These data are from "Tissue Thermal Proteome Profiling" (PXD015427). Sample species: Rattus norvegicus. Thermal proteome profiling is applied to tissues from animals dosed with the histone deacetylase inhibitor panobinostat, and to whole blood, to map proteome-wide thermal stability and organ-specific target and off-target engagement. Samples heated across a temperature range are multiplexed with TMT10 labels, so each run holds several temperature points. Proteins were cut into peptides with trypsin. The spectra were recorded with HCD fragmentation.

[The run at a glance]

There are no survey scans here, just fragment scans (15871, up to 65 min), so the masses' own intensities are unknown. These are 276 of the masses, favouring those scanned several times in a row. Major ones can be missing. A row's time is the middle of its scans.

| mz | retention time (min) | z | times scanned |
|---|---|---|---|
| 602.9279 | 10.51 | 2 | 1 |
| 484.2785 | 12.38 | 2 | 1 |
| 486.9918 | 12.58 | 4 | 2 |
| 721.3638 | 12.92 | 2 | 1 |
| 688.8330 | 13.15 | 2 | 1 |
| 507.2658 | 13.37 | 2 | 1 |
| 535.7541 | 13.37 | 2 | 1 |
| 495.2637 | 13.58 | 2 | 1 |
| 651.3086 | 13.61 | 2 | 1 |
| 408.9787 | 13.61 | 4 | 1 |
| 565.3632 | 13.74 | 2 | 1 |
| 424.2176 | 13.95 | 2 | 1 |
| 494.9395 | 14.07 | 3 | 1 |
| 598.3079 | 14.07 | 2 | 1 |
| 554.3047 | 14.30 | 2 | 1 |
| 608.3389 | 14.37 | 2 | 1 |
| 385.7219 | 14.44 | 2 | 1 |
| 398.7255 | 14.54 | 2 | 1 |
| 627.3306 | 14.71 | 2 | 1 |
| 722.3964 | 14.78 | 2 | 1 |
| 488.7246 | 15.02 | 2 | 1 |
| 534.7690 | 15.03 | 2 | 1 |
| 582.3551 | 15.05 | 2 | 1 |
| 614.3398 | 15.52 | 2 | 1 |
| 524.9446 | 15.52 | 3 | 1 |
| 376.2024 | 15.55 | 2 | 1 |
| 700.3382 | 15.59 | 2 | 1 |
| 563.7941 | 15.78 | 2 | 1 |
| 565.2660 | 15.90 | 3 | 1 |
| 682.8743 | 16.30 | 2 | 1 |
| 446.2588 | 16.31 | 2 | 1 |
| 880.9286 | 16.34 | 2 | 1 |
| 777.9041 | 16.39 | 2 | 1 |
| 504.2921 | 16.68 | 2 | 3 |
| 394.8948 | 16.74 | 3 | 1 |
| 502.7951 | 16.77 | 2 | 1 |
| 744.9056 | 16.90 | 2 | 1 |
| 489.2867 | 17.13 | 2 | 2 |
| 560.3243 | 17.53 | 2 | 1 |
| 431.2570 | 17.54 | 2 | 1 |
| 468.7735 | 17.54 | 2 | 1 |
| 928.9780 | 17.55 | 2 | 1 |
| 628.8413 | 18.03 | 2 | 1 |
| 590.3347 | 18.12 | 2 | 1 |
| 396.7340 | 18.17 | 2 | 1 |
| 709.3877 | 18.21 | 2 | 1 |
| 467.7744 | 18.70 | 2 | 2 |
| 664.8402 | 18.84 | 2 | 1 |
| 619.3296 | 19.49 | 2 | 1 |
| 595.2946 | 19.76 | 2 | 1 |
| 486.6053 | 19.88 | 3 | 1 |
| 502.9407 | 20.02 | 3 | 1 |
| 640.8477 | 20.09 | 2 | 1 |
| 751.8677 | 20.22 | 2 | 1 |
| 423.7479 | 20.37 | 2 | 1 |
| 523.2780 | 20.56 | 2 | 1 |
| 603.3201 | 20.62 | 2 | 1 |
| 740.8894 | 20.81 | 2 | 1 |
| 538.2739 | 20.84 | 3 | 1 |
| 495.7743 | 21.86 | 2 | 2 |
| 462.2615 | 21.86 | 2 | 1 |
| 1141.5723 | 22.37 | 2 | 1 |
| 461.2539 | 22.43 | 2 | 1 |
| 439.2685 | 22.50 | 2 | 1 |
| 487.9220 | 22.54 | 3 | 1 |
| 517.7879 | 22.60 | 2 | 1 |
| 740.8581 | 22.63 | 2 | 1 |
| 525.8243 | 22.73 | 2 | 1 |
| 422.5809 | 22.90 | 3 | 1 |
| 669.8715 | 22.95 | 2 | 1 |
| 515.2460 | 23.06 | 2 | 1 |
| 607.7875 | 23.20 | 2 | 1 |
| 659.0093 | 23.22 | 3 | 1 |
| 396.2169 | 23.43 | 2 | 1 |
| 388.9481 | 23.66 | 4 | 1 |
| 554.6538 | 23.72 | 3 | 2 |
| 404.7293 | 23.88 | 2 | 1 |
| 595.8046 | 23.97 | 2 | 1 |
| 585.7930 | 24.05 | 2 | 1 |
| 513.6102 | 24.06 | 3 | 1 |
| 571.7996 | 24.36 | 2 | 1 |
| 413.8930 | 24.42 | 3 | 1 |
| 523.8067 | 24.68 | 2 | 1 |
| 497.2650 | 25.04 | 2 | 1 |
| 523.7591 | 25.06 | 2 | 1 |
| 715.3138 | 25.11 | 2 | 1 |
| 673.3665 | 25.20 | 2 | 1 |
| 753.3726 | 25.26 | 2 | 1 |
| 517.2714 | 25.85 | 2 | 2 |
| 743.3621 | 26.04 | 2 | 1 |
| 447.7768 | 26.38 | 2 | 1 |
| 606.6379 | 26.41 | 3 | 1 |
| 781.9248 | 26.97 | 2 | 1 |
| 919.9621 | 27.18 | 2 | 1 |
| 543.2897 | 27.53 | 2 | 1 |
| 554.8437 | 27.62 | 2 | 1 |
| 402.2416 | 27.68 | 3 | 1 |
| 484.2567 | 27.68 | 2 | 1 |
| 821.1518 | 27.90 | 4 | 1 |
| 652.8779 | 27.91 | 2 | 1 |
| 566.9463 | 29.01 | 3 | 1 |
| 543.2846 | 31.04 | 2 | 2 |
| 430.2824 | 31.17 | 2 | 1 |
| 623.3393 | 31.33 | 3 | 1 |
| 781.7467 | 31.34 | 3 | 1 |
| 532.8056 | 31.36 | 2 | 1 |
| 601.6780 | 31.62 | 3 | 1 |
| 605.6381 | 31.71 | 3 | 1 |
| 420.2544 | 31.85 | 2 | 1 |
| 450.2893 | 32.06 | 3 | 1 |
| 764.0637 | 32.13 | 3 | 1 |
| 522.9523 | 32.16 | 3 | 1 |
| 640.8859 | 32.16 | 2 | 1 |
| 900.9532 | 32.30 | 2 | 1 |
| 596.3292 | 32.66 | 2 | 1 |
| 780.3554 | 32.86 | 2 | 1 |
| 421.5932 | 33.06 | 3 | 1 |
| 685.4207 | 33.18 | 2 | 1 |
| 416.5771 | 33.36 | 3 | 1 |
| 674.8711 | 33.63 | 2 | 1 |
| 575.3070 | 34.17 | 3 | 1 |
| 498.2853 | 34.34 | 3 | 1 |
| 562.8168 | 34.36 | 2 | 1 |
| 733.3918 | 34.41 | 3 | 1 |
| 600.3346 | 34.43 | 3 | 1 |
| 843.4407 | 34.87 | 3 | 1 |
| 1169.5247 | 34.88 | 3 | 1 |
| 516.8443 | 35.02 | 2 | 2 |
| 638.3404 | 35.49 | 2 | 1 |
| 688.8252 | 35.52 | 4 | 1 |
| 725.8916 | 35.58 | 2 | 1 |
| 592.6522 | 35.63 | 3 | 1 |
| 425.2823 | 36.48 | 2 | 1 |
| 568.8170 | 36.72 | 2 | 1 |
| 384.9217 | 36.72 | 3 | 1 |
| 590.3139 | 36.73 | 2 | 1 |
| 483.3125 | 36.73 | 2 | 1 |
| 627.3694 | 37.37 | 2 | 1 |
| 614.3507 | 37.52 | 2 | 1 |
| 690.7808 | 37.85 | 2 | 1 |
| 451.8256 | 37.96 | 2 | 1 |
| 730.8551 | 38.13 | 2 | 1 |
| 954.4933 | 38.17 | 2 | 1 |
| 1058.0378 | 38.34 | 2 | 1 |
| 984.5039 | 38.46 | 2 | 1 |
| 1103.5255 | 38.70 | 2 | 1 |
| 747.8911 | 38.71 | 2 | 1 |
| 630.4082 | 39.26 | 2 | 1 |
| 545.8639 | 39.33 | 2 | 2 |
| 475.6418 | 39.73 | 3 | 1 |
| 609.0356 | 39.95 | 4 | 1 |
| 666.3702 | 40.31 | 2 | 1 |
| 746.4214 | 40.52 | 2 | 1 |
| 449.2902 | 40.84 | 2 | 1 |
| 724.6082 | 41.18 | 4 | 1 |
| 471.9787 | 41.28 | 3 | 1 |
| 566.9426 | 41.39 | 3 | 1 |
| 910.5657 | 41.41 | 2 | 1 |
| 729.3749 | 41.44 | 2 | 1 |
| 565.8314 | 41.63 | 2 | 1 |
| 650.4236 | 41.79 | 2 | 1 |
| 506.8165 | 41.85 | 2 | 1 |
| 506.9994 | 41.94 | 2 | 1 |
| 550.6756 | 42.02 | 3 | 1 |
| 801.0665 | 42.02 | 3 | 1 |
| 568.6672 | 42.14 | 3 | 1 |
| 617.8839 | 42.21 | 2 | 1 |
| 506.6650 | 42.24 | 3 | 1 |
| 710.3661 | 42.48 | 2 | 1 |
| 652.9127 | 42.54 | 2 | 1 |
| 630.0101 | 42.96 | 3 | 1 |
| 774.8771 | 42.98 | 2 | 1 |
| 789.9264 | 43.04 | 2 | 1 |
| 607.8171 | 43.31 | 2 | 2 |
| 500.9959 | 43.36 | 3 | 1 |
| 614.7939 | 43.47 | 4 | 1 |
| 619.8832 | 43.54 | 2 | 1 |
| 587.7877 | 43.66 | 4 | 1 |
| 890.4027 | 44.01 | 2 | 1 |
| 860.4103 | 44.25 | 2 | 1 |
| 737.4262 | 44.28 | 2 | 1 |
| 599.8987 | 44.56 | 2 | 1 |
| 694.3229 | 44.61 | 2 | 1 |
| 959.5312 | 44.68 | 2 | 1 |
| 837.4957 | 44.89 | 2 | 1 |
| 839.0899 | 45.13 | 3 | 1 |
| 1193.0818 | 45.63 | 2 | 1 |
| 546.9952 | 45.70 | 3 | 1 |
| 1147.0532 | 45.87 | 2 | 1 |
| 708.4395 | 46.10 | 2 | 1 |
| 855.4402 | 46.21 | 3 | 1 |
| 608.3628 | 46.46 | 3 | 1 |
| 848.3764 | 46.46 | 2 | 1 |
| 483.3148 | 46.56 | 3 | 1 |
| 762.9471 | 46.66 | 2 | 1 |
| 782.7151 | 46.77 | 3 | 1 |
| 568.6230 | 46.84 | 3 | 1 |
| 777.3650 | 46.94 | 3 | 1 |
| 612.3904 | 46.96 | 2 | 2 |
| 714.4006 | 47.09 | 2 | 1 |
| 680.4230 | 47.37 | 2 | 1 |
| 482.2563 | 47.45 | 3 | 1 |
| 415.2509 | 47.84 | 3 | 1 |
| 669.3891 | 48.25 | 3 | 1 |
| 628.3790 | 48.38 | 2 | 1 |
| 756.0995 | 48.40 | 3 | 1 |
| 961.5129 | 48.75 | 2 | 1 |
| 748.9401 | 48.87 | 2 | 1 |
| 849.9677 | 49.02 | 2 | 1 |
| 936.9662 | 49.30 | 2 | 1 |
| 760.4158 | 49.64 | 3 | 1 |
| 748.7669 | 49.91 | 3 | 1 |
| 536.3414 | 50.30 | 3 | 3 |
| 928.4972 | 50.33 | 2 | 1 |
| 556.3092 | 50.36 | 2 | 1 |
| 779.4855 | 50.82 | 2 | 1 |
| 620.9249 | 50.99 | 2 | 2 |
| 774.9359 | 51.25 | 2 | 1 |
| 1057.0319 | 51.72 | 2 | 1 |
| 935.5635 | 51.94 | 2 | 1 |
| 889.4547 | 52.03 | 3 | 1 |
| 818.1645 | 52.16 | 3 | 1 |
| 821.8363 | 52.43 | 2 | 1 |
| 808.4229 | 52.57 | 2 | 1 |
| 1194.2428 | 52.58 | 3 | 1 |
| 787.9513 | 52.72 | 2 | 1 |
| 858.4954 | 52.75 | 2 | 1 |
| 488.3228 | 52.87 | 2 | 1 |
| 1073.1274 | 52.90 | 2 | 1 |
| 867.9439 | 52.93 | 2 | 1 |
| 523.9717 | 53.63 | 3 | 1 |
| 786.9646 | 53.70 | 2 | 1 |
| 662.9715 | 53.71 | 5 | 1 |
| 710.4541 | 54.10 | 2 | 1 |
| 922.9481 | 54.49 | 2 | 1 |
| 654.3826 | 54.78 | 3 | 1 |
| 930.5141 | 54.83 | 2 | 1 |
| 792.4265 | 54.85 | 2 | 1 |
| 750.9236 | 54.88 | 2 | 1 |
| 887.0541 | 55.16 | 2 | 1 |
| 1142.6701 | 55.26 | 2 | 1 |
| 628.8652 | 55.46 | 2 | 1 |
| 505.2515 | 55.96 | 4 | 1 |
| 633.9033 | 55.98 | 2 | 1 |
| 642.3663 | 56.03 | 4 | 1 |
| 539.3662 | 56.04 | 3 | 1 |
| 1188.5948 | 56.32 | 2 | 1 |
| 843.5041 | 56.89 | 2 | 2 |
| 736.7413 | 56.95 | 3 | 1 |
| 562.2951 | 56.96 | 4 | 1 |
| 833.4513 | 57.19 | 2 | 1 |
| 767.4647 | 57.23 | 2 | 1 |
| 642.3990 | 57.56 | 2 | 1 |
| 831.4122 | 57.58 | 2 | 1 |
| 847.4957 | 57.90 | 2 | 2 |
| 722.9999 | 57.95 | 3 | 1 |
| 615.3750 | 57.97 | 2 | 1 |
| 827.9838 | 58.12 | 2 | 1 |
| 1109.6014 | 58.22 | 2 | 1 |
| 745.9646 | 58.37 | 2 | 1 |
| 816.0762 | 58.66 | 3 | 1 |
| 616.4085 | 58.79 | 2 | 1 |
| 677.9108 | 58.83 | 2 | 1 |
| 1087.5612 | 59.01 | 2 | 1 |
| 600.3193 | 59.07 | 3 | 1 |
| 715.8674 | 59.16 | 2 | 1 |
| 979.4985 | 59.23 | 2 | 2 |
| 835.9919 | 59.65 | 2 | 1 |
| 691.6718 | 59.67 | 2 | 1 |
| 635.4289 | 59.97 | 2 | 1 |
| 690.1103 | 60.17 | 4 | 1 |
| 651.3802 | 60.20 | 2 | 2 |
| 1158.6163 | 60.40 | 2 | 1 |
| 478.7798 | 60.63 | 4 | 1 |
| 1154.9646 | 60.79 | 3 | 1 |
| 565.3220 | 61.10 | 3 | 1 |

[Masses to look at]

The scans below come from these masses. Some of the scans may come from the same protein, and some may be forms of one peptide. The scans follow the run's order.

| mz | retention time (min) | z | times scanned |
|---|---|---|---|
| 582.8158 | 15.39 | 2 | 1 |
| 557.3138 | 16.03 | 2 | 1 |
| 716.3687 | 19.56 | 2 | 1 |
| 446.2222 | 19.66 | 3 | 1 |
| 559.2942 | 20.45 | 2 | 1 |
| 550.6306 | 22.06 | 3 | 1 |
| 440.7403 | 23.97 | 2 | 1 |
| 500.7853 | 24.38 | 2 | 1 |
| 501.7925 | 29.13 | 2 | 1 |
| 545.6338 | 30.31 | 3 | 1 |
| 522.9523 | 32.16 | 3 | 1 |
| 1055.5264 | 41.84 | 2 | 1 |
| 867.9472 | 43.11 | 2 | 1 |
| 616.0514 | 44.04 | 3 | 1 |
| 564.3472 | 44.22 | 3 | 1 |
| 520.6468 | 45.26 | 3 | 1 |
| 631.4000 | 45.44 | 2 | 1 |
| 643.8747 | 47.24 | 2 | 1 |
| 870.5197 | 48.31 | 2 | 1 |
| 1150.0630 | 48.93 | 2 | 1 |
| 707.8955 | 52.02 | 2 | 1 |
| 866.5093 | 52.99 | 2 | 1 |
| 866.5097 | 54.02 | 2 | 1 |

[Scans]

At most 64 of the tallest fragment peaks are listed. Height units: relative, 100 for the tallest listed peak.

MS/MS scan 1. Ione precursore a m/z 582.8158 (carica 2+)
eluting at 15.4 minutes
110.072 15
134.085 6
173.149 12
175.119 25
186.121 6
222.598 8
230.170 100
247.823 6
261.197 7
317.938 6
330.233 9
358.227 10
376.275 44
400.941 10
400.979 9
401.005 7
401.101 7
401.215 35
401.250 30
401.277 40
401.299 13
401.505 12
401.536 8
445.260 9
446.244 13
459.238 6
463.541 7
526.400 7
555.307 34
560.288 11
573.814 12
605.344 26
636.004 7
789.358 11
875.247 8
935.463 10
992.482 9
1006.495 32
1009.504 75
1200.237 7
Labelled peaks:
* 376.275 = y1
* 605.344 = y4
* 358.227 = b1
* 445.260 = b2
* 560.288 = b3
* 789.358 = b6
* 330.233 = a1
* 573.814 = precursor-H2O²⁺
* 230.170 = intact tag
Top hit: (tmt)-QSDGGDK(tmt)
Confidence: 0.45
Not ruled out: something unlisted [0.55]

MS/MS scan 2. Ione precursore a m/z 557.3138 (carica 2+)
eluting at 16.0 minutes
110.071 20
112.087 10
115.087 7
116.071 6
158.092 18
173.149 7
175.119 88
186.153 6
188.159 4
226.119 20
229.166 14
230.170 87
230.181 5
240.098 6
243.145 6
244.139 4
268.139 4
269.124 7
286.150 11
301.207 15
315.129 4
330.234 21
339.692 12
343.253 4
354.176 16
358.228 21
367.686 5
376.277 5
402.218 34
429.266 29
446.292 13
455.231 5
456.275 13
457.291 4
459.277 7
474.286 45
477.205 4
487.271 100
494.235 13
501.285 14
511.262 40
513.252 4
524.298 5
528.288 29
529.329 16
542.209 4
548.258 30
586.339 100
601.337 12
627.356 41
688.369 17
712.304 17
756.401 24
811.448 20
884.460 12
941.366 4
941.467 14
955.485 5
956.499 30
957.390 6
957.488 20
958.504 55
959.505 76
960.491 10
Labelled peaks:
* 175.119 = y1
* 528.288 = y4
* 627.356 = y5
* 756.401 = y6
* 358.228 = b1
* 487.271 = b2
* 586.339 = b3
* 811.448 = b5
* 158.092 = y1-NH3
* 286.150 = y2-NH3
* 511.262 = y4-NH3
* 330.234 = a1
* 459.277 = a2
* 354.176 = int PQQ
* 112.087 = R-NH3 immonium
* 230.170 = intact tag
Top hit: (tmt)-QEVPQQR
Confidence: 0.95
Not ruled out: -

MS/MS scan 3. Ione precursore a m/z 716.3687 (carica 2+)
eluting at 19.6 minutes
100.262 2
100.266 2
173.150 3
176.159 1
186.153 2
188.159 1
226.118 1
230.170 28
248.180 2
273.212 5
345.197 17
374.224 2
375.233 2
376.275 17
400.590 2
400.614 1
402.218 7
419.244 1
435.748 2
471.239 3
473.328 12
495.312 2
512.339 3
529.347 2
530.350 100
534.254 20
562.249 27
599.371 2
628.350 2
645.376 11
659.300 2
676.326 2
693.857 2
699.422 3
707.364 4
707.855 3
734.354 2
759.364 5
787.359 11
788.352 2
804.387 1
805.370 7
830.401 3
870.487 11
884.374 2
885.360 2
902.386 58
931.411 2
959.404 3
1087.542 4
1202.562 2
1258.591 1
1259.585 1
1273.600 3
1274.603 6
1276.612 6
Labelled peaks:
* 376.275 = y1
* 473.328 = y2
* 530.350 = y3
* 645.376 = y4
* 870.487 = y6
* 435.748 = y6²⁺
* 1087.542 = y8
* 345.197 = b1
* 402.218 = b2
* 562.249 = b3
* 659.300 = b4
* 787.359 = b5
* 902.386 = b6
* 959.404 = b7
* 512.339 = y3-H2O
* 628.350 = y4-NH3
* 884.374 = b6-H2O
* 885.360 = b6-NH3
* 374.224 = a2
* 534.254 = a3
* 759.364 = a5
* 931.411 = a7
* 707.364 = precursor-H2O²⁺
* 707.855 = precursor-NH3²⁺
* 226.118 = int PQ
* 230.170 = intact tag
Top hit: (tmt)-DGC(cam)PQN(deam)GPK(tmt)
Confidence: 0.99
Not ruled out: -

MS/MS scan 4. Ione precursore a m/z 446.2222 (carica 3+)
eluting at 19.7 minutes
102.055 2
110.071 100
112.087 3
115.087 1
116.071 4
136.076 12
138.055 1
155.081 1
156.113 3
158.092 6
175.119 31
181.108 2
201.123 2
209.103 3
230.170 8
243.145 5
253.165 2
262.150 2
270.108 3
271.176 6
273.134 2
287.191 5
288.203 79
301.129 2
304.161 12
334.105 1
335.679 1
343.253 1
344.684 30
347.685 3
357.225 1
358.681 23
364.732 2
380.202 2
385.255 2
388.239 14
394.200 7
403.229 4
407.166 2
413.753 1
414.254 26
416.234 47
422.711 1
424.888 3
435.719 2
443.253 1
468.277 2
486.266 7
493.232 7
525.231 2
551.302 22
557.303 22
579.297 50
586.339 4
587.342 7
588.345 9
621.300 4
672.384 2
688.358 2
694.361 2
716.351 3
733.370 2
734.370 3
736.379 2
Labelled peaks:
* 175.119 = y1
* 288.203 = y2
* 403.229 = y3
* 621.300 = y5
* 287.191 = b1
* 416.234 = b2
* 579.297 = b3
* 716.351 = b4
* 358.681 = b4²⁺
* 394.200 = b5²⁺
* 525.231 = b7²⁺
* 158.092 = y1-NH3
* 271.176 = y2-NH3
* 486.266 = y4-CH4SO
* 557.303 = y5-CH4SO
* 694.361 = y6-CH4SO
* 388.239 = a2
* 551.302 = a3
* 688.358 = a4
* 424.888 = precursor-CH4SO³⁺
* 181.108 = int HA-CO
* 209.103 = int HA
* 273.134 = int YH-CO
* 301.129 = int YH
* 334.105 = int AM(ox)D
* 102.055 = E immonium
* 110.071 = H immonium
* 112.087 = R-NH3 immonium
* 136.076 = Y immonium
* 230.170 = intact tag
Top hit: (tmt)-GEYHAM(ox)DIR
Confidence: 0.99
Not ruled out: -

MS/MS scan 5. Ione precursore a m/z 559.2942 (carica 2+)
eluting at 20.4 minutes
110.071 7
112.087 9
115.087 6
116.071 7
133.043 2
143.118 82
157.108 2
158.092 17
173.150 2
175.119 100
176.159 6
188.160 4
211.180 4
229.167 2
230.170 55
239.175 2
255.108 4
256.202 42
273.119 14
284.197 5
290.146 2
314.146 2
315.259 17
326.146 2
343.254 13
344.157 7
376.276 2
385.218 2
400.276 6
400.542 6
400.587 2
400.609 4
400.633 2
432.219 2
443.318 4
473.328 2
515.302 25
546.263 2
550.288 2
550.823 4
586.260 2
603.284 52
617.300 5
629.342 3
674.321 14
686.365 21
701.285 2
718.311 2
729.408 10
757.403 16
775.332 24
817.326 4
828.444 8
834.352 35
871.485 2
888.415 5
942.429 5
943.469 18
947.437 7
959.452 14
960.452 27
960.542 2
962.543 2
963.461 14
Labelled peaks:
* 175.119 = y1
* 290.146 = y2
* 432.219 = y4
* 546.263 = y6
* 603.284 = y7
* 718.311 = y8
* 775.332 = y9
* 343.254 = b1
* 400.276 = b2
* 515.302 = b3
* 629.342 = b5
* 686.365 = b6
* 757.403 = b7
* 828.444 = b8
* 943.469 = b9
* 157.108 = y1-H2O
* 158.092 = y1-NH3
* 273.119 = y2-NH3
* 344.157 = y3-NH3
* 586.260 = y7-NH3
* 701.285 = y8-NH3
* 315.259 = a1
* 729.408 = a7
* 550.288 = precursor-H2O²⁺
* 112.087 = R-NH3 immonium
* 230.170 = intact tag
Top hit: (tmt)-IGDGGGAADR
Confidence: 0.99
Not ruled out: -

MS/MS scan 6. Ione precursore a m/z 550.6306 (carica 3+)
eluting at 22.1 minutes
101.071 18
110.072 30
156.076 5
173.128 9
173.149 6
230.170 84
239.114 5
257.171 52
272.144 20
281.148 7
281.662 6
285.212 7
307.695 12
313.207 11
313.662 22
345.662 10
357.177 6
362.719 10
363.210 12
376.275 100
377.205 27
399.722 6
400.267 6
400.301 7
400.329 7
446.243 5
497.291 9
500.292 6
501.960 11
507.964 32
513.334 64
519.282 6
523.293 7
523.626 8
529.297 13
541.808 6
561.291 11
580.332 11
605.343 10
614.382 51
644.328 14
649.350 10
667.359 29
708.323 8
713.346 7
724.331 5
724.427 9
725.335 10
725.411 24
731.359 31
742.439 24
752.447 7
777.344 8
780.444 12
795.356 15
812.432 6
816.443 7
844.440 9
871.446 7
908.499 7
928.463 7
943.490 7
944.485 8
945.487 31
Labelled peaks:
* 376.275 = y1
* 513.334 = y2
* 257.171 = y2²⁺
* 614.382 = y3
* 307.695 = y3²⁺
* 742.439 = y4
* 377.205 = b1
* 561.291 = b3
* 708.323 = b4
* 795.356 = b5
* 724.427 = y4-H2O
* 725.411 = y4-NH3
* 362.719 = y4-H2O²⁺
* 363.210 = y4-NH3²⁺
* 497.291 = b3-CH4SO
* 644.328 = b4-CH4SO
* 731.359 = b5-CH4SO
* 777.344 = b5-H2O
* 844.440 = b6-CH4SO
* 529.297 = precursor-CH4SO³⁺
* 239.114 = int TH
* 101.071 = Q immonium
* 110.072 = H immonium
* 230.170 = intact tag
Top hit: (tmt)-M(ox)PSM(ox)SIQTHK(tmt)
Confidence: 0.99
Not ruled out: -

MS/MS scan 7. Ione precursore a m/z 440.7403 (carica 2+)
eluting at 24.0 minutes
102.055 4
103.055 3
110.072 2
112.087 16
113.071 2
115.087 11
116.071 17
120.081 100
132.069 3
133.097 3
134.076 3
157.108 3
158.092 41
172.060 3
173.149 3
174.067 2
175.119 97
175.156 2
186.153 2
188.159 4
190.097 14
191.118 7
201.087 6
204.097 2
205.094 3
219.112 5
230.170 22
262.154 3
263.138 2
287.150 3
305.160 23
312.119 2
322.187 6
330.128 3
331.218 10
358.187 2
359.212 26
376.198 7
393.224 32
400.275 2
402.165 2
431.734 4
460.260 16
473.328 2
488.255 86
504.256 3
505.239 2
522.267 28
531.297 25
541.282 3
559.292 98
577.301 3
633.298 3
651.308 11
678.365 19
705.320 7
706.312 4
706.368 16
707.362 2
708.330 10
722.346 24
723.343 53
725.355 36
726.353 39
Labelled peaks: none made
Top hit: unassigned

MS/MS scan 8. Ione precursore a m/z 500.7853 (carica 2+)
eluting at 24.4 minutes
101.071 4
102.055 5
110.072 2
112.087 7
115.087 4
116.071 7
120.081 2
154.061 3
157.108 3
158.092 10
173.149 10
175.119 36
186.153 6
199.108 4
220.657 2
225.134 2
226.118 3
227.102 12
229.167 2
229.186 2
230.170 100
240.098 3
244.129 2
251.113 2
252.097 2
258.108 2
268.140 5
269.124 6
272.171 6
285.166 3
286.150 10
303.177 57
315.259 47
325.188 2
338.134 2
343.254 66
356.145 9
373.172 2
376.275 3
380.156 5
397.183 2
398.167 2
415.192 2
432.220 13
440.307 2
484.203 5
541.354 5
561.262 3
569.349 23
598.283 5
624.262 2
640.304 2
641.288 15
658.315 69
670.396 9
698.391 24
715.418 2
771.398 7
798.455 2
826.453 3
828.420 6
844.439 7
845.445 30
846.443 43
Labelled peaks: none made
Top hit: unknown

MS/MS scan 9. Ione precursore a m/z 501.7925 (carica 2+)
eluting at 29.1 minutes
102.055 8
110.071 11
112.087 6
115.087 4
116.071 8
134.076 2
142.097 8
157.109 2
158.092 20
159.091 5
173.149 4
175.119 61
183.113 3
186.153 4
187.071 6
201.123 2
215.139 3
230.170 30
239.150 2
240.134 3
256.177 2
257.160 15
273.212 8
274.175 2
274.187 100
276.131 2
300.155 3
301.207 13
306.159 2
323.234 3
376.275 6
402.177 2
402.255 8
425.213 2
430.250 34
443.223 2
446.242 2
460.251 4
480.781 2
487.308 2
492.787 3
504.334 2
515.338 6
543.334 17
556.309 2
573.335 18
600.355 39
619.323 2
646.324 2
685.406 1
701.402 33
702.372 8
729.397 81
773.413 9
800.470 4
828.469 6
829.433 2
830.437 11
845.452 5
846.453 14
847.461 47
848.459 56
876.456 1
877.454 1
Labelled peaks:
* 175.119 = y1
* 274.187 = y2
* 460.251 = y4
* 573.335 = y5
* 702.372 = y6
* 301.207 = b1
* 430.250 = b2
* 543.334 = b3
* 600.355 = b4
* 729.397 = b5
* 828.469 = b6
* 157.109 = y1-H2O
* 158.092 = y1-NH3
* 256.177 = y2-H2O
* 257.160 = y2-NH3
* 443.223 = y4-NH3
* 556.309 = y5-NH3
* 273.212 = a1
* 402.255 = a2
* 515.338 = a3
* 701.402 = a5
* 800.470 = a6
* 492.787 = precursor-H2O²⁺
* 187.071 = int GE
* 300.155 = int ELG
* 102.055 = E immonium
* 112.087 = R-NH3 immonium
* 230.170 = intact tag
Top hit: (tmt)-AELGEVR
Confidence: 0.99
Not ruled out: -

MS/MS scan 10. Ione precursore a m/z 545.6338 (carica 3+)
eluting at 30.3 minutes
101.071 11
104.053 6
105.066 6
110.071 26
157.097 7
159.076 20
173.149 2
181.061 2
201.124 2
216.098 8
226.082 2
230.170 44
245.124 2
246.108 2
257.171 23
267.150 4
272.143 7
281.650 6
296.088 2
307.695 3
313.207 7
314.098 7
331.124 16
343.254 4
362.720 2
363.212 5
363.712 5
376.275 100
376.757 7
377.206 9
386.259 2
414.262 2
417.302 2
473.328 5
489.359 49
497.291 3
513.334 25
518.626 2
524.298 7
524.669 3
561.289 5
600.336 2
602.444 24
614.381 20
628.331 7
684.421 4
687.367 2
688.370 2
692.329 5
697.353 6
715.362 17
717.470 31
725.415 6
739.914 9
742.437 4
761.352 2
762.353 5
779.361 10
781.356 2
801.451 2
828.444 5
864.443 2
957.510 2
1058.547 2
Labelled peaks:
* 376.275 = y1
* 513.334 = y2
* 257.171 = y2²⁺
* 614.381 = y3
* 307.695 = y3²⁺
* 742.437 = y4
* 377.206 = b1
* 561.289 = b3
* 692.329 = b4
* 779.361 = b5
* 725.415 = y4-NH3
* 362.720 = y4-H2O²⁺
* 363.212 = y4-NH3²⁺
* 497.291 = b3-CH4SO
* 628.331 = b4-CH4SO
* 715.362 = b5-CH4SO
* 761.352 = b5-H2O
* 828.444 = b6-CH4SO
* 201.124 = int SI
* 101.071 = Q immonium
* 104.053 = M immonium
* 110.071 = H immonium
* 230.170 = intact tag
* 363.712 = y4-NH3²⁺ M+1
* 762.353 = b5-H2O M+1
Top hit: (tmt)-M(ox)PSMSIQTHK(tmt) selected as M+1
Confidence: 0.99
Not ruled out: -

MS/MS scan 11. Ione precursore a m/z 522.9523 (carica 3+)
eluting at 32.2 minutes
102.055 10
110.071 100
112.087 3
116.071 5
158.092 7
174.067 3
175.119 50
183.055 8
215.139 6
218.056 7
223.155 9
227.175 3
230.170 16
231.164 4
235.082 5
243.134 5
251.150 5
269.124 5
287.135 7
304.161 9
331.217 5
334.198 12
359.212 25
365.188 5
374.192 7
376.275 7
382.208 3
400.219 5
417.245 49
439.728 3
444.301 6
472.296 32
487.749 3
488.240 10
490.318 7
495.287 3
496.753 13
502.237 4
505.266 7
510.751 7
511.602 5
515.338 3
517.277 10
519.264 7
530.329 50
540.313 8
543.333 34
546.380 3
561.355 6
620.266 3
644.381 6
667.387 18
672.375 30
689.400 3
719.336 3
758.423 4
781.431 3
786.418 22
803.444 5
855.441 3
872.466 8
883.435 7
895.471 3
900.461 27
Labelled peaks:
* 175.119 = y1
* 304.161 = y2
* 417.245 = y3
* 530.329 = y4
* 667.387 = y5
* 334.198 = y5²⁺
* 781.431 = y6
* 895.471 = y7
* 359.212 = b1
* 472.296 = b2
* 543.333 = b3
* 672.375 = b4
* 786.418 = b5
* 900.461 = b6
* 519.264 = b7²⁺
* 158.092 = y1-NH3
* 287.135 = y2-NH3
* 400.219 = y3-NH3
* 439.728 = y7-NH3²⁺
* 883.435 = b6-NH3
* 510.751 = b7-NH3²⁺
* 331.217 = a1
* 444.301 = a2
* 515.338 = a3
* 644.381 = a4
* 758.423 = a5
* 872.466 = a6
* 517.277 = precursor-NH3³⁺
* 215.139 = int LE-CO
* 223.155 = int HI-CO
* 227.175 = int IL
* 243.134 = int LE
* 251.150 = int HI
* 102.055 = E immonium
* 110.071 = H immonium
* 112.087 = R-NH3 immonium
* 230.170 = intact tag
Top hit: (tmt)-ELAENNHILER
Confidence: 0.99
Not ruled out: -

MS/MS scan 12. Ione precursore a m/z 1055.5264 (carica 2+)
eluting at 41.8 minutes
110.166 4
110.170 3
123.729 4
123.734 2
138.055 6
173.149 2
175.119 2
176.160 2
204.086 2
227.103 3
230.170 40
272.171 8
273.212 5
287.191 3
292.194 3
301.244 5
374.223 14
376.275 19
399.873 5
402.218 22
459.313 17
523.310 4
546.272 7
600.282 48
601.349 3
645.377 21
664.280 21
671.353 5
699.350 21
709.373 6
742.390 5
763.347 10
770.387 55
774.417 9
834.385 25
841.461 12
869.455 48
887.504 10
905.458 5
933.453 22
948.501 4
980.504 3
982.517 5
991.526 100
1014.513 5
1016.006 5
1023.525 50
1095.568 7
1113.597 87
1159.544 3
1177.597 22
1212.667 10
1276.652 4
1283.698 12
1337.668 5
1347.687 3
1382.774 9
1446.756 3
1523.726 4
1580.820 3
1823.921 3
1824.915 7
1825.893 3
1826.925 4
Labelled peaks:
* 376.275 = y1
* 523.310 = y2
* 709.373 = y4
* 1177.597 = y8
* 1276.652 = y9
* 1347.687 = y10
* 1446.756 = y11
* 287.191 = b1
* 402.218 = b2
* 664.280 = b4
* 763.347 = b5
* 834.385 = b6
* 933.453 = b7
* 1159.544 = b9
* 459.313 = y2-CH4SO
* 645.377 = y4-CH4SO
* 774.417 = y5-CH4SO
* 887.504 = y6-CH4SO
* 1113.597 = y8-CH4SO
* 1212.667 = y9-CH4SO
* 1283.698 = y10-CH4SO
* 1382.774 = y11-CH4SO
* 600.282 = b4-CH4SO
* 699.350 = b5-CH4SO
* 770.387 = b6-CH4SO
* 869.455 = b7-CH4SO
* 1337.668 = b11-CH4SO
* 374.223 = a2
* 905.458 = a7
* 1023.525 = precursor-CH4SO²⁺
* 230.170 = intact tag
Top hit: (tmt)-GDM(ox)DVAVPEIEGEM(ox)K(tmt)
Confidence: 0.99
Not ruled out: -

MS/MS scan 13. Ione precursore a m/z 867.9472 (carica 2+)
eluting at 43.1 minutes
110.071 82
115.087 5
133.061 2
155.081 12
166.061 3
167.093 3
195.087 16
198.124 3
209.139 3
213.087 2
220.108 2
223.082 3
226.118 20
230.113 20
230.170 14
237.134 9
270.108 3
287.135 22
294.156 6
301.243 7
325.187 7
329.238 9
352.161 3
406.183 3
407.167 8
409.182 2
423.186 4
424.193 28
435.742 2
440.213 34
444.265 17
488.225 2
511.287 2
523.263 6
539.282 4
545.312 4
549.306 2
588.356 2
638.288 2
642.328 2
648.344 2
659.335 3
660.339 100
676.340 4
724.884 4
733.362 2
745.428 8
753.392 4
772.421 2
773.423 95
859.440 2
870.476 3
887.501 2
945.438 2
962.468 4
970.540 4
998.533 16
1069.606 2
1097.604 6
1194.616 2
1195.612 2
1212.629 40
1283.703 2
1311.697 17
Labelled peaks:
* 133.061 = y1
* 230.113 = y2
* 287.135 = y3
* 424.193 = y4
* 523.263 = y5
* 638.288 = y6
* 962.468 = y9
* 329.238 = b1
* 444.265 = b2
* 545.312 = b3
* 660.339 = b4
* 773.423 = b5
* 870.476 = b6
* 998.533 = b7
* 1097.604 = b8
* 1212.629 = b9
* 1311.697 = b10
* 724.884 = b11²⁺
* 753.392 = b12²⁺
* 213.087 = y2-NH3
* 270.108 = y3-NH3
* 406.183 = y4-H2O
* 407.167 = y4-NH3
* 945.438 = y9-NH3
* 642.328 = b4-H2O
* 1194.616 = b9-H2O
* 1195.612 = b9-NH3
* 301.243 = a1
* 745.428 = a5
* 970.540 = a7
* 1069.606 = a8
* 1283.703 = a10
* 859.440 = precursor-NH3²⁺
* 155.081 = int GP
* 167.093 = int HG-CO
* 195.087 = int HG
* 198.124 = int PQ-CO
* 209.139 = int VH-CO
* 226.118 = int PQ
* 237.134 = int VH
* 294.156 = int VHG
* 325.187 = int PQV
* 352.161 = int DVH
* 409.182 = int DVHG
* 440.213 = int PQVD
* 539.282 = int PQVDV
* 676.340 = int PQVDVH
* 110.071 = H immonium
* 230.170 = intact tag
Top hit: (tmt)-VDTDIPQVDVHGPN
Confidence: 0.99
Not ruled out: -

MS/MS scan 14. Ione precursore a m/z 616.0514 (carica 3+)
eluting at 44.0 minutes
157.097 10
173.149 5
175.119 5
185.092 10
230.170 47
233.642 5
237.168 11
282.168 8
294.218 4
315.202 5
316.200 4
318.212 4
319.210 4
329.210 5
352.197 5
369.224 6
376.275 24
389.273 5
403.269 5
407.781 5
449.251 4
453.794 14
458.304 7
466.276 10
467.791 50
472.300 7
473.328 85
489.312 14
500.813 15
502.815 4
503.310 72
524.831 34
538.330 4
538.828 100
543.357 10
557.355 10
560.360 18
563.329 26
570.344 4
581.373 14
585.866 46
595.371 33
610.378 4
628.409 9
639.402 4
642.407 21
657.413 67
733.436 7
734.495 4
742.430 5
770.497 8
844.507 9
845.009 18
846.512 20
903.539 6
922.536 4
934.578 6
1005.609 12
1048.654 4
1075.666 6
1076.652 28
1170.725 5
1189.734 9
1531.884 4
Labelled peaks:
* 376.275 = y1
* 473.328 = y2
* 237.168 = y2²⁺
* 560.360 = y3
* 657.413 = y4
* 329.210 = y4²⁺
* 770.497 = y5
* 734.495 = b2
* 403.269 = b3²⁺
* 934.578 = b4
* 467.791 = b4²⁺
* 1005.609 = b5
* 503.310 = b5²⁺
* 1076.652 = b6
* 538.828 = b6²⁺
* 1189.734 = b7
* 595.371 = b7²⁺
* 639.402 = y4-H2O
* 1048.654 = a6
* 610.378 = precursor-NH3³⁺
* 157.097 = int PS-CO
* 185.092 = int PS
* 230.170 = intact tag
Top hit: (tmt)-FK(tmt)AEAALPSPK(tmt)
Confidence: 0.99
Not ruled out: -

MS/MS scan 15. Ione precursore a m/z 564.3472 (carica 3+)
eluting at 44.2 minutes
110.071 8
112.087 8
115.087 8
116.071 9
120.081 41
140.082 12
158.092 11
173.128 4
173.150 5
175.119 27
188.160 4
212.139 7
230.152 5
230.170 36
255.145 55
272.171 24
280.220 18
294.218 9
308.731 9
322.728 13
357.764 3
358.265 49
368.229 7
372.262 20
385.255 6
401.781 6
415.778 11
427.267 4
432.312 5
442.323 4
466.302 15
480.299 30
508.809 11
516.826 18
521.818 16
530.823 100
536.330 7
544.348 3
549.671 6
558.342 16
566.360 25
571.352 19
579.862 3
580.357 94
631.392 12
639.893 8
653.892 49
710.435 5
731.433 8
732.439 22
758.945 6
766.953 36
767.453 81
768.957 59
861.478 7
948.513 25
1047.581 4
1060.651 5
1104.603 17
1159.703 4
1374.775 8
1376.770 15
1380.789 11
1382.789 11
Labelled peaks:
* 175.119 = y1
* 272.171 = y2
* 385.255 = y3
* 631.392 = y5
* 732.439 = y6
* 861.478 = y7
* 948.513 = y8
* 1047.581 = y9
* 1104.603 = y10
* 294.218 = b1²⁺
* 322.728 = b2²⁺
* 372.262 = b3²⁺
* 415.778 = b4²⁺
* 480.299 = b5²⁺
* 530.823 = b6²⁺
* 1159.703 = b7
* 580.357 = b7²⁺
* 653.892 = b8²⁺
* 710.435 = b9²⁺
* 158.092 = y1-NH3
* 255.145 = y2-NH3
* 368.229 = y3-NH3
* 521.818 = b6-H2O²⁺
* 571.352 = b7-H2O²⁺
* 558.342 = precursor-H2O³⁺
* 112.087 = R-NH3 immonium
* 120.081 = F immonium
* 230.170 = intact tag
Top hit: (tmt)-K(tmt)GVSETVFLPR
Confidence: 0.99
Not ruled out: -

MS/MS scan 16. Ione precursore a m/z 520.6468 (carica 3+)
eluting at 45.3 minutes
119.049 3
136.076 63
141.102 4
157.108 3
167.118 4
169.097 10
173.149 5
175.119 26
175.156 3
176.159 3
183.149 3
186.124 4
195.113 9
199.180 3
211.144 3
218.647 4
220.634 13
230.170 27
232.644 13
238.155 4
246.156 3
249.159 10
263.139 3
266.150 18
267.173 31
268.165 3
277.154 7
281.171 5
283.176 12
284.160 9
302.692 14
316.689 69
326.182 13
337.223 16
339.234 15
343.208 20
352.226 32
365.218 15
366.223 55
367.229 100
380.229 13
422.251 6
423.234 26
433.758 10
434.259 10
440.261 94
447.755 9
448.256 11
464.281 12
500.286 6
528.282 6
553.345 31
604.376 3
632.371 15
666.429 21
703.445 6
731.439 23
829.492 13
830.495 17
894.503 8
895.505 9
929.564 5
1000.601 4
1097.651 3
Labelled peaks:
* 175.119 = y1
* 246.156 = y2
* 343.208 = y3
* 440.261 = y4
* 220.634 = y4²⁺
* 553.345 = y5
* 666.429 = y6
* 829.492 = y7
* 367.229 = b1
* 464.281 = b2
* 232.644 = b2²⁺
* 281.171 = b3²⁺
* 632.371 = b4
* 316.689 = b4²⁺
* 731.439 = b5
* 366.223 = b5²⁺
* 894.503 = b6
* 447.755 = b6²⁺
* 157.108 = y1-H2O
* 326.182 = y3-NH3
* 422.251 = y4-H2O
* 423.234 = y4-NH3
* 339.234 = a1
* 604.376 = a4
* 703.445 = a5
* 141.102 = int PA-CO
* 167.118 = int PP-CO
* 169.097 = int PA
* 183.149 = int LP-CO
* 195.113 = int PP
* 211.144 = int LP
* 249.159 = int YL-CO
* 263.139 = int VY
* 266.150 = int PPA
* 268.165 = int PAV
* 277.154 = int YL
* 365.218 = int PPAV
* 528.282 = int PPAVY
* 136.076 = Y immonium
* 230.170 = intact tag
Top hit: (tmt)-HPPAVYLLPPAR
Confidence: 0.99
Not ruled out: -

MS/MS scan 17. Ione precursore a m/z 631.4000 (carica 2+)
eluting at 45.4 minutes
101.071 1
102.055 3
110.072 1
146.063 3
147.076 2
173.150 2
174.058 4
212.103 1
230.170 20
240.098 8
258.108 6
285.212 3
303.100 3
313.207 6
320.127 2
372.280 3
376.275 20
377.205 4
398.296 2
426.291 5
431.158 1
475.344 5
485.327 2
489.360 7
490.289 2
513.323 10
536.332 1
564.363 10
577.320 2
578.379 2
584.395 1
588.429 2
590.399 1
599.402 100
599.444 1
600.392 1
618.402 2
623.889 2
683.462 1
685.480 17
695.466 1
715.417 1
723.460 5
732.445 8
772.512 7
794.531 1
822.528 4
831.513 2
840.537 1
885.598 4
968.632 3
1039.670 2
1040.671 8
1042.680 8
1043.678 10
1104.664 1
Labelled peaks:
* 376.275 = y1
* 475.344 = y2
* 588.429 = y3
* 685.480 = y4
* 772.512 = y5
* 885.598 = y6
* 377.205 = b1
* 490.289 = b2
* 577.320 = b3
* 426.291 = b2-CH4SO
* 513.323 = b3-CH4SO
* 723.460 = b5-CH4SO
* 822.528 = b6-CH4SO
* 599.402 = precursor-CH4SO²⁺
* 230.170 = intact tag
Top hit: (tmt)-M(ox)LSPLVK(tmt)
Confidence: 0.99
Not ruled out: -

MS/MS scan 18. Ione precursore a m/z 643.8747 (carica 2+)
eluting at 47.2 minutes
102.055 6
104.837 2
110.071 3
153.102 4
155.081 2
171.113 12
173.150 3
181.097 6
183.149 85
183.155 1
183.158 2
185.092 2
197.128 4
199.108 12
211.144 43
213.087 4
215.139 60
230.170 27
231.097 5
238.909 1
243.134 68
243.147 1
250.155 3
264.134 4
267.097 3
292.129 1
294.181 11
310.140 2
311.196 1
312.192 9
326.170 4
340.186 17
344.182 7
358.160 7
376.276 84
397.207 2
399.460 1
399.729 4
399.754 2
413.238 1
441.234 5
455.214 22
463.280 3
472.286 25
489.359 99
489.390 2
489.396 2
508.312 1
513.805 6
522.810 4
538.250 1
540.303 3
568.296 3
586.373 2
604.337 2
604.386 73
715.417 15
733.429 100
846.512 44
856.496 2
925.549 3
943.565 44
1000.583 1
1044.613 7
Labelled peaks:
* 376.276 = y1
* 489.359 = y2
* 604.386 = y3
* 733.429 = y4
* 846.512 = y5
* 943.565 = y6
* 472.286 = y6²⁺
* 1044.613 = y7
* 522.810 = y7²⁺
* 243.134 = b2
* 344.182 = b3
* 441.234 = b4
* 586.373 = y3-H2O
* 715.417 = y4-H2O
* 925.549 = y6-H2O
* 463.280 = y6-H2O²⁺
* 513.805 = y7-H2O²⁺
* 326.170 = b3-H2O
* 215.139 = a2
* 413.238 = a4
* 171.113 = int TP-CO
* 181.097 = int TP-H2O
* 183.149 = int PL-CO
* 199.108 = int TP
* 211.144 = int PL
* 213.087 = int ET-H2O
* 231.097 = int ET
* 294.181 = int TPL-H2O
* 312.192 = int TPL
* 340.186 = int PLE
* 358.160 = int LED
* 455.214 = int PLED
* 568.296 = int PLEDI
* 102.055 = E immonium
* 230.170 = intact tag
Top hit: LETPLEDIK(tmt)
Confidence: 0.99
Not ruled out: -

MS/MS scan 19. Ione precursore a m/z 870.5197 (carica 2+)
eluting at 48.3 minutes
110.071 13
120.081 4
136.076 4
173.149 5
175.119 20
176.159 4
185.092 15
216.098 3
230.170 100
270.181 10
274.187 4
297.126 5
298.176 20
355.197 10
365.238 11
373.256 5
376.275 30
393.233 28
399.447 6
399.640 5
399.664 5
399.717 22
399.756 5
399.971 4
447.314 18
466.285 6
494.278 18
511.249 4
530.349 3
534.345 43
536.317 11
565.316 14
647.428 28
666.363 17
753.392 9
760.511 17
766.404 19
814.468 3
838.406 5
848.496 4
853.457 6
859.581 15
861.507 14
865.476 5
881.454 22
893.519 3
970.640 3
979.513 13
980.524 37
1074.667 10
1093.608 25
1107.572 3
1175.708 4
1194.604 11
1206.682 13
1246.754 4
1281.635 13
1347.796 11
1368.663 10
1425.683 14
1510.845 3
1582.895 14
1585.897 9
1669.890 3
Labelled peaks:
* 376.275 = y1
* 447.314 = y2
* 534.345 = y3
* 647.428 = y4
* 760.511 = y5
* 859.581 = y6
* 1074.667 = y8
* 1175.708 = y9
* 1246.754 = y10
* 1347.796 = y11
* 393.233 = b1
* 494.278 = b2
* 565.316 = b3
* 666.363 = b4
* 753.392 = b5
* 881.454 = b6
* 980.524 = b7
* 1093.608 = b8
* 1206.682 = b9
* 365.238 = a1
* 466.285 = a2
* 853.457 = a6
* 861.507 = precursor-H2O²⁺
* 216.098 = int SQ
* 136.076 = Y immonium
* 230.170 = intact tag
Top hit: (tmt)-YTATSQVLLSAK(tmt)
Confidence: 0.99
Not ruled out: -

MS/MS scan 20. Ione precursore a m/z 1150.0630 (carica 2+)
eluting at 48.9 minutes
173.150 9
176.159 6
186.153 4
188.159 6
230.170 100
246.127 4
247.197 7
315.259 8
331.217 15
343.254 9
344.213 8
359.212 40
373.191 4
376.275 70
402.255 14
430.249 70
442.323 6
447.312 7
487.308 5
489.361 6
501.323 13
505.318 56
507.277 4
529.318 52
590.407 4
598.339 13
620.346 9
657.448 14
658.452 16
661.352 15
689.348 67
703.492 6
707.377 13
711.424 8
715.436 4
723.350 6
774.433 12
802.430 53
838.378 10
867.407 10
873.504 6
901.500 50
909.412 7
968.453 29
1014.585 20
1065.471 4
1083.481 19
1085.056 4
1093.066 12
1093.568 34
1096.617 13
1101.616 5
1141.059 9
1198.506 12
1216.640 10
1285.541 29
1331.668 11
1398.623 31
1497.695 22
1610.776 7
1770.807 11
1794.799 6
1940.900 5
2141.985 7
Labelled peaks:
* 376.275 = y1
* 505.318 = y2
* 620.346 = y3
* 707.377 = y4
* 867.407 = y5
* 968.453 = y6
* 1083.481 = y7
* 1198.506 = y8
* 1285.541 = y9
* 1398.623 = y10
* 1497.695 = y11
* 1610.776 = y12
* 1770.807 = y13
* 1940.900 = y15
* 359.212 = b1
* 430.249 = b2
* 529.318 = b3
* 689.348 = b4
* 802.430 = b5
* 901.500 = b6
* 1014.585 = b7
* 1101.616 = b8
* 1216.640 = b9
* 1331.668 = b10
* 1794.799 = b14
* 487.308 = y2-H2O
* 1065.471 = y7-H2O
* 331.217 = a1
* 402.255 = a2
* 501.323 = a3
* 661.352 = a4
* 774.433 = a5
* 873.504 = a6
* 1141.059 = precursor-H2O²⁺
* 373.191 = int VC(cam)I
* 230.170 = intact tag
Top hit: (tmt)-EAVC(cam)IVLSDDTC(cam)SDEK(tmt)
Confidence: 0.99
Not ruled out: -

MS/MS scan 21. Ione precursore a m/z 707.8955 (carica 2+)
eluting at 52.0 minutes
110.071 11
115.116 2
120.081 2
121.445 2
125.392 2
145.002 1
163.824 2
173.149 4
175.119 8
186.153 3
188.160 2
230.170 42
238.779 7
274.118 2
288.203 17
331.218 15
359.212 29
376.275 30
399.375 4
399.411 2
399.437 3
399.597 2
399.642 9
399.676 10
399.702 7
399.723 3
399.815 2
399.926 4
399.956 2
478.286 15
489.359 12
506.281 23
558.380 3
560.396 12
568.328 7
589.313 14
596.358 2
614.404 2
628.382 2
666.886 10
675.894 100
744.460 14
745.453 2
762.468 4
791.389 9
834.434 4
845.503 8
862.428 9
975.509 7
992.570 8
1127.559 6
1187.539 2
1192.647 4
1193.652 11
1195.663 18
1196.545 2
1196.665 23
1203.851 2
Labelled peaks: none made
Top hit: no peptide assigned

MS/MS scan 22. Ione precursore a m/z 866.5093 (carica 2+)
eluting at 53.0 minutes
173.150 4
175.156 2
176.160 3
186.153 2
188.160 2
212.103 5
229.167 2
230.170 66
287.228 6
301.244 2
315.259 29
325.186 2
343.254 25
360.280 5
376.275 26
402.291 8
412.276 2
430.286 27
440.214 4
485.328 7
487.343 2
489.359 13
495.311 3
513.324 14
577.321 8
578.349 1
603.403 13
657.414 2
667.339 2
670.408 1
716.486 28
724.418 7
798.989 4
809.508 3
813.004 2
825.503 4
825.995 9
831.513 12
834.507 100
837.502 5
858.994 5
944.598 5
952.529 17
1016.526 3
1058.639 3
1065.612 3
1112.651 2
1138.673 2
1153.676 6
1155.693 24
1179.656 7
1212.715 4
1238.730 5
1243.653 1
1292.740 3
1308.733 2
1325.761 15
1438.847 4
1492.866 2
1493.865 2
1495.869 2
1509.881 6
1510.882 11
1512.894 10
Labelled peaks:
* 376.275 = y1
* 489.359 = y2
* 603.403 = y3
* 716.486 = y4
* 831.513 = y5
* 944.598 = y6
* 1058.639 = y7
* 1155.693 = y8
* 578.349 = y8²⁺
* 343.254 = b1
* 430.286 = b2
* 577.321 = b3
* 1016.526 = b7
* 1243.653 = b9
* 1138.673 = y8-NH3
* 1238.730 = y9-CH4SO
* 1325.761 = y10-CH4SO
* 412.276 = b2-H2O
* 513.324 = b3-CH4SO
* 724.418 = b5-CH4SO
* 837.502 = b6-CH4SO
* 952.529 = b7-CH4SO
* 1065.612 = b8-CH4SO
* 1179.656 = b9-CH4SO
* 1292.740 = b10-CH4SO
* 315.259 = a1
* 402.291 = a2
* 834.507 = precursor-CH4SO²⁺
* 325.186 = int PNI
* 440.214 = int PNID
* 667.339 = int PNIDLN
* 230.170 = intact tag
Top hit: (tmt)-ISM(ox)PNIDLNLK(tmt)
Confidence: 0.99
Not ruled out: -

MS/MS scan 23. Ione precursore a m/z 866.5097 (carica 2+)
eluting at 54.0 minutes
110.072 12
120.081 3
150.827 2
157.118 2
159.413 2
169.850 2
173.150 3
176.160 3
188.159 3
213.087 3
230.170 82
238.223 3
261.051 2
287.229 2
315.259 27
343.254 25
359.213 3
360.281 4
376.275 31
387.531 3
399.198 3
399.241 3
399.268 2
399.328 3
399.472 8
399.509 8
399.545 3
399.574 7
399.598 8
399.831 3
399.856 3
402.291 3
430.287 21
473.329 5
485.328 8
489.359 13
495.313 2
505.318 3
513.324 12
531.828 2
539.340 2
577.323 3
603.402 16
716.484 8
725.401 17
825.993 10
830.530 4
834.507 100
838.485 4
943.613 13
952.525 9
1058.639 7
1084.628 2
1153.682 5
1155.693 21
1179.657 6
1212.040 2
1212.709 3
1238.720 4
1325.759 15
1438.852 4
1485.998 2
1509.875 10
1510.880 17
Labelled peaks:
* 376.275 = y1
* 489.359 = y2
* 603.402 = y3
* 716.484 = y4
* 830.530 = y5
* 943.613 = y6
* 1058.639 = y7
* 1155.693 = y8
* 343.254 = b1
* 430.287 = b2
* 577.323 = b3
* 1325.759 = y10-CH4SO
* 513.324 = b3-CH4SO
* 725.401 = b5-CH4SO
* 838.485 = b6-CH4SO
* 952.525 = b7-CH4SO
* 1179.657 = b9-CH4SO
* 315.259 = a1
* 402.291 = a2
* 834.507 = precursor-CH4SO²⁺
* 230.170 = intact tag
Top hit: (tmt)-ISM(ox)PDLNLNLK(tmt)
Confidence: 0.99
Not ruled out: -

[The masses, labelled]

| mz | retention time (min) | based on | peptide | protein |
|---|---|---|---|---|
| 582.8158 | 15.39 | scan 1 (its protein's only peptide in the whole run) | (tmt)-QSDGGDK(tmt) (only a guess) | Bank1, if the peptide is right (rests on one peptide) |
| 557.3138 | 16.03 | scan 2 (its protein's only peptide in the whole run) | (tmt)-QEVPQQR | Khnyn (rests on one peptide) |
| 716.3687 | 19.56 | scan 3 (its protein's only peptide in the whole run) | (tmt)-DGC(cam)PQN(deam)GPK(tmt) | Cd177 (rests on one peptide) |
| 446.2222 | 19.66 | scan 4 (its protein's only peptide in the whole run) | (tmt)-GEYHAM(ox)DIR | Rfesd (rests on one peptide) |
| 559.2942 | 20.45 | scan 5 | (tmt)-IGDGGGAADR | Vcp |
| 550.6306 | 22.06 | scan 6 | (tmt)-M(ox)PSM(ox)SIQTHK(tmt) | Ahnak |
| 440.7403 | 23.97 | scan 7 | unknown | - |
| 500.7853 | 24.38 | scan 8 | unknown | - |
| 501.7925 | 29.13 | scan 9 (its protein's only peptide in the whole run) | (tmt)-AELGEVR | Ptpn23 (rests on one peptide) |
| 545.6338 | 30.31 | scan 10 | (tmt)-M(ox)PSMSIQTHK(tmt) selected as M+1 | Ahnak |
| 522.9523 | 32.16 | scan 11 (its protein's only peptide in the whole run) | (tmt)-ELAENNHILER | Tbk1 (rests on one peptide) |
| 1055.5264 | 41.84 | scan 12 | (tmt)-GDM(ox)DVAVPEIEGEM(ox)K(tmt) | Ahnak |
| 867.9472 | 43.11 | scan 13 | (tmt)-VDTDIPQVDVHGPN | Ahnak |
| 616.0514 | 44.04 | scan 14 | (tmt)-FK(tmt)AEAALPSPK(tmt) | Ahnak |
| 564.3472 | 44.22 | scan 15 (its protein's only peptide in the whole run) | (tmt)-K(tmt)GVSETVFLPR | RT1-Da (rests on one peptide) |
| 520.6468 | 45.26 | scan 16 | (tmt)-HPPAVYLLPPAR | Igh-6 |
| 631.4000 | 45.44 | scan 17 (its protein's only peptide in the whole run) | (tmt)-M(ox)LSPLVK(tmt) | Ppcs (rests on one peptide) |
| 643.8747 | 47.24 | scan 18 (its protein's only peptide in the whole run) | LETPLEDIK(tmt) | Ifi47 (rests on one peptide) |
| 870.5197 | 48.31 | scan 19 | (tmt)-YTATSQVLLSAK(tmt) | Igh-6 |
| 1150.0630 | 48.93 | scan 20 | (tmt)-EAVC(cam)IVLSDDTC(cam)SDEK(tmt) | Vcp |
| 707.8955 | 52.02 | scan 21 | unknown | - |
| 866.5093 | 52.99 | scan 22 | (tmt)-ISM(ox)PNIDLNLK(tmt) | Ahnak |
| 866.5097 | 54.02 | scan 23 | (tmt)-ISM(ox)PDLNLNLK(tmt) | Ahnak |

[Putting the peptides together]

- Scans 5 and 20: 2 peptides of Transitional endoplasmic reticulum ATPase (Vcp, P46462). These scans cover residues 66-81 and 590-599 of its 806 residues.
- Scans 6, 10, 12, 13, 14, 22 and 23: 6 peptides of AHNAK nucleoprotein (Ahnak, A0ABK0LFP9). These scans cover residues 763-776, 1474-1484, 1490-1504, 1718-1727, 2654-2664 and 4904-4914 of its 5678 residues.
- Scans 16 and 19: 2 peptides of Igh-6 protein (Igh-6, Q569B3). These scans cover residues 207-218 and 470-481 of its 617 residues.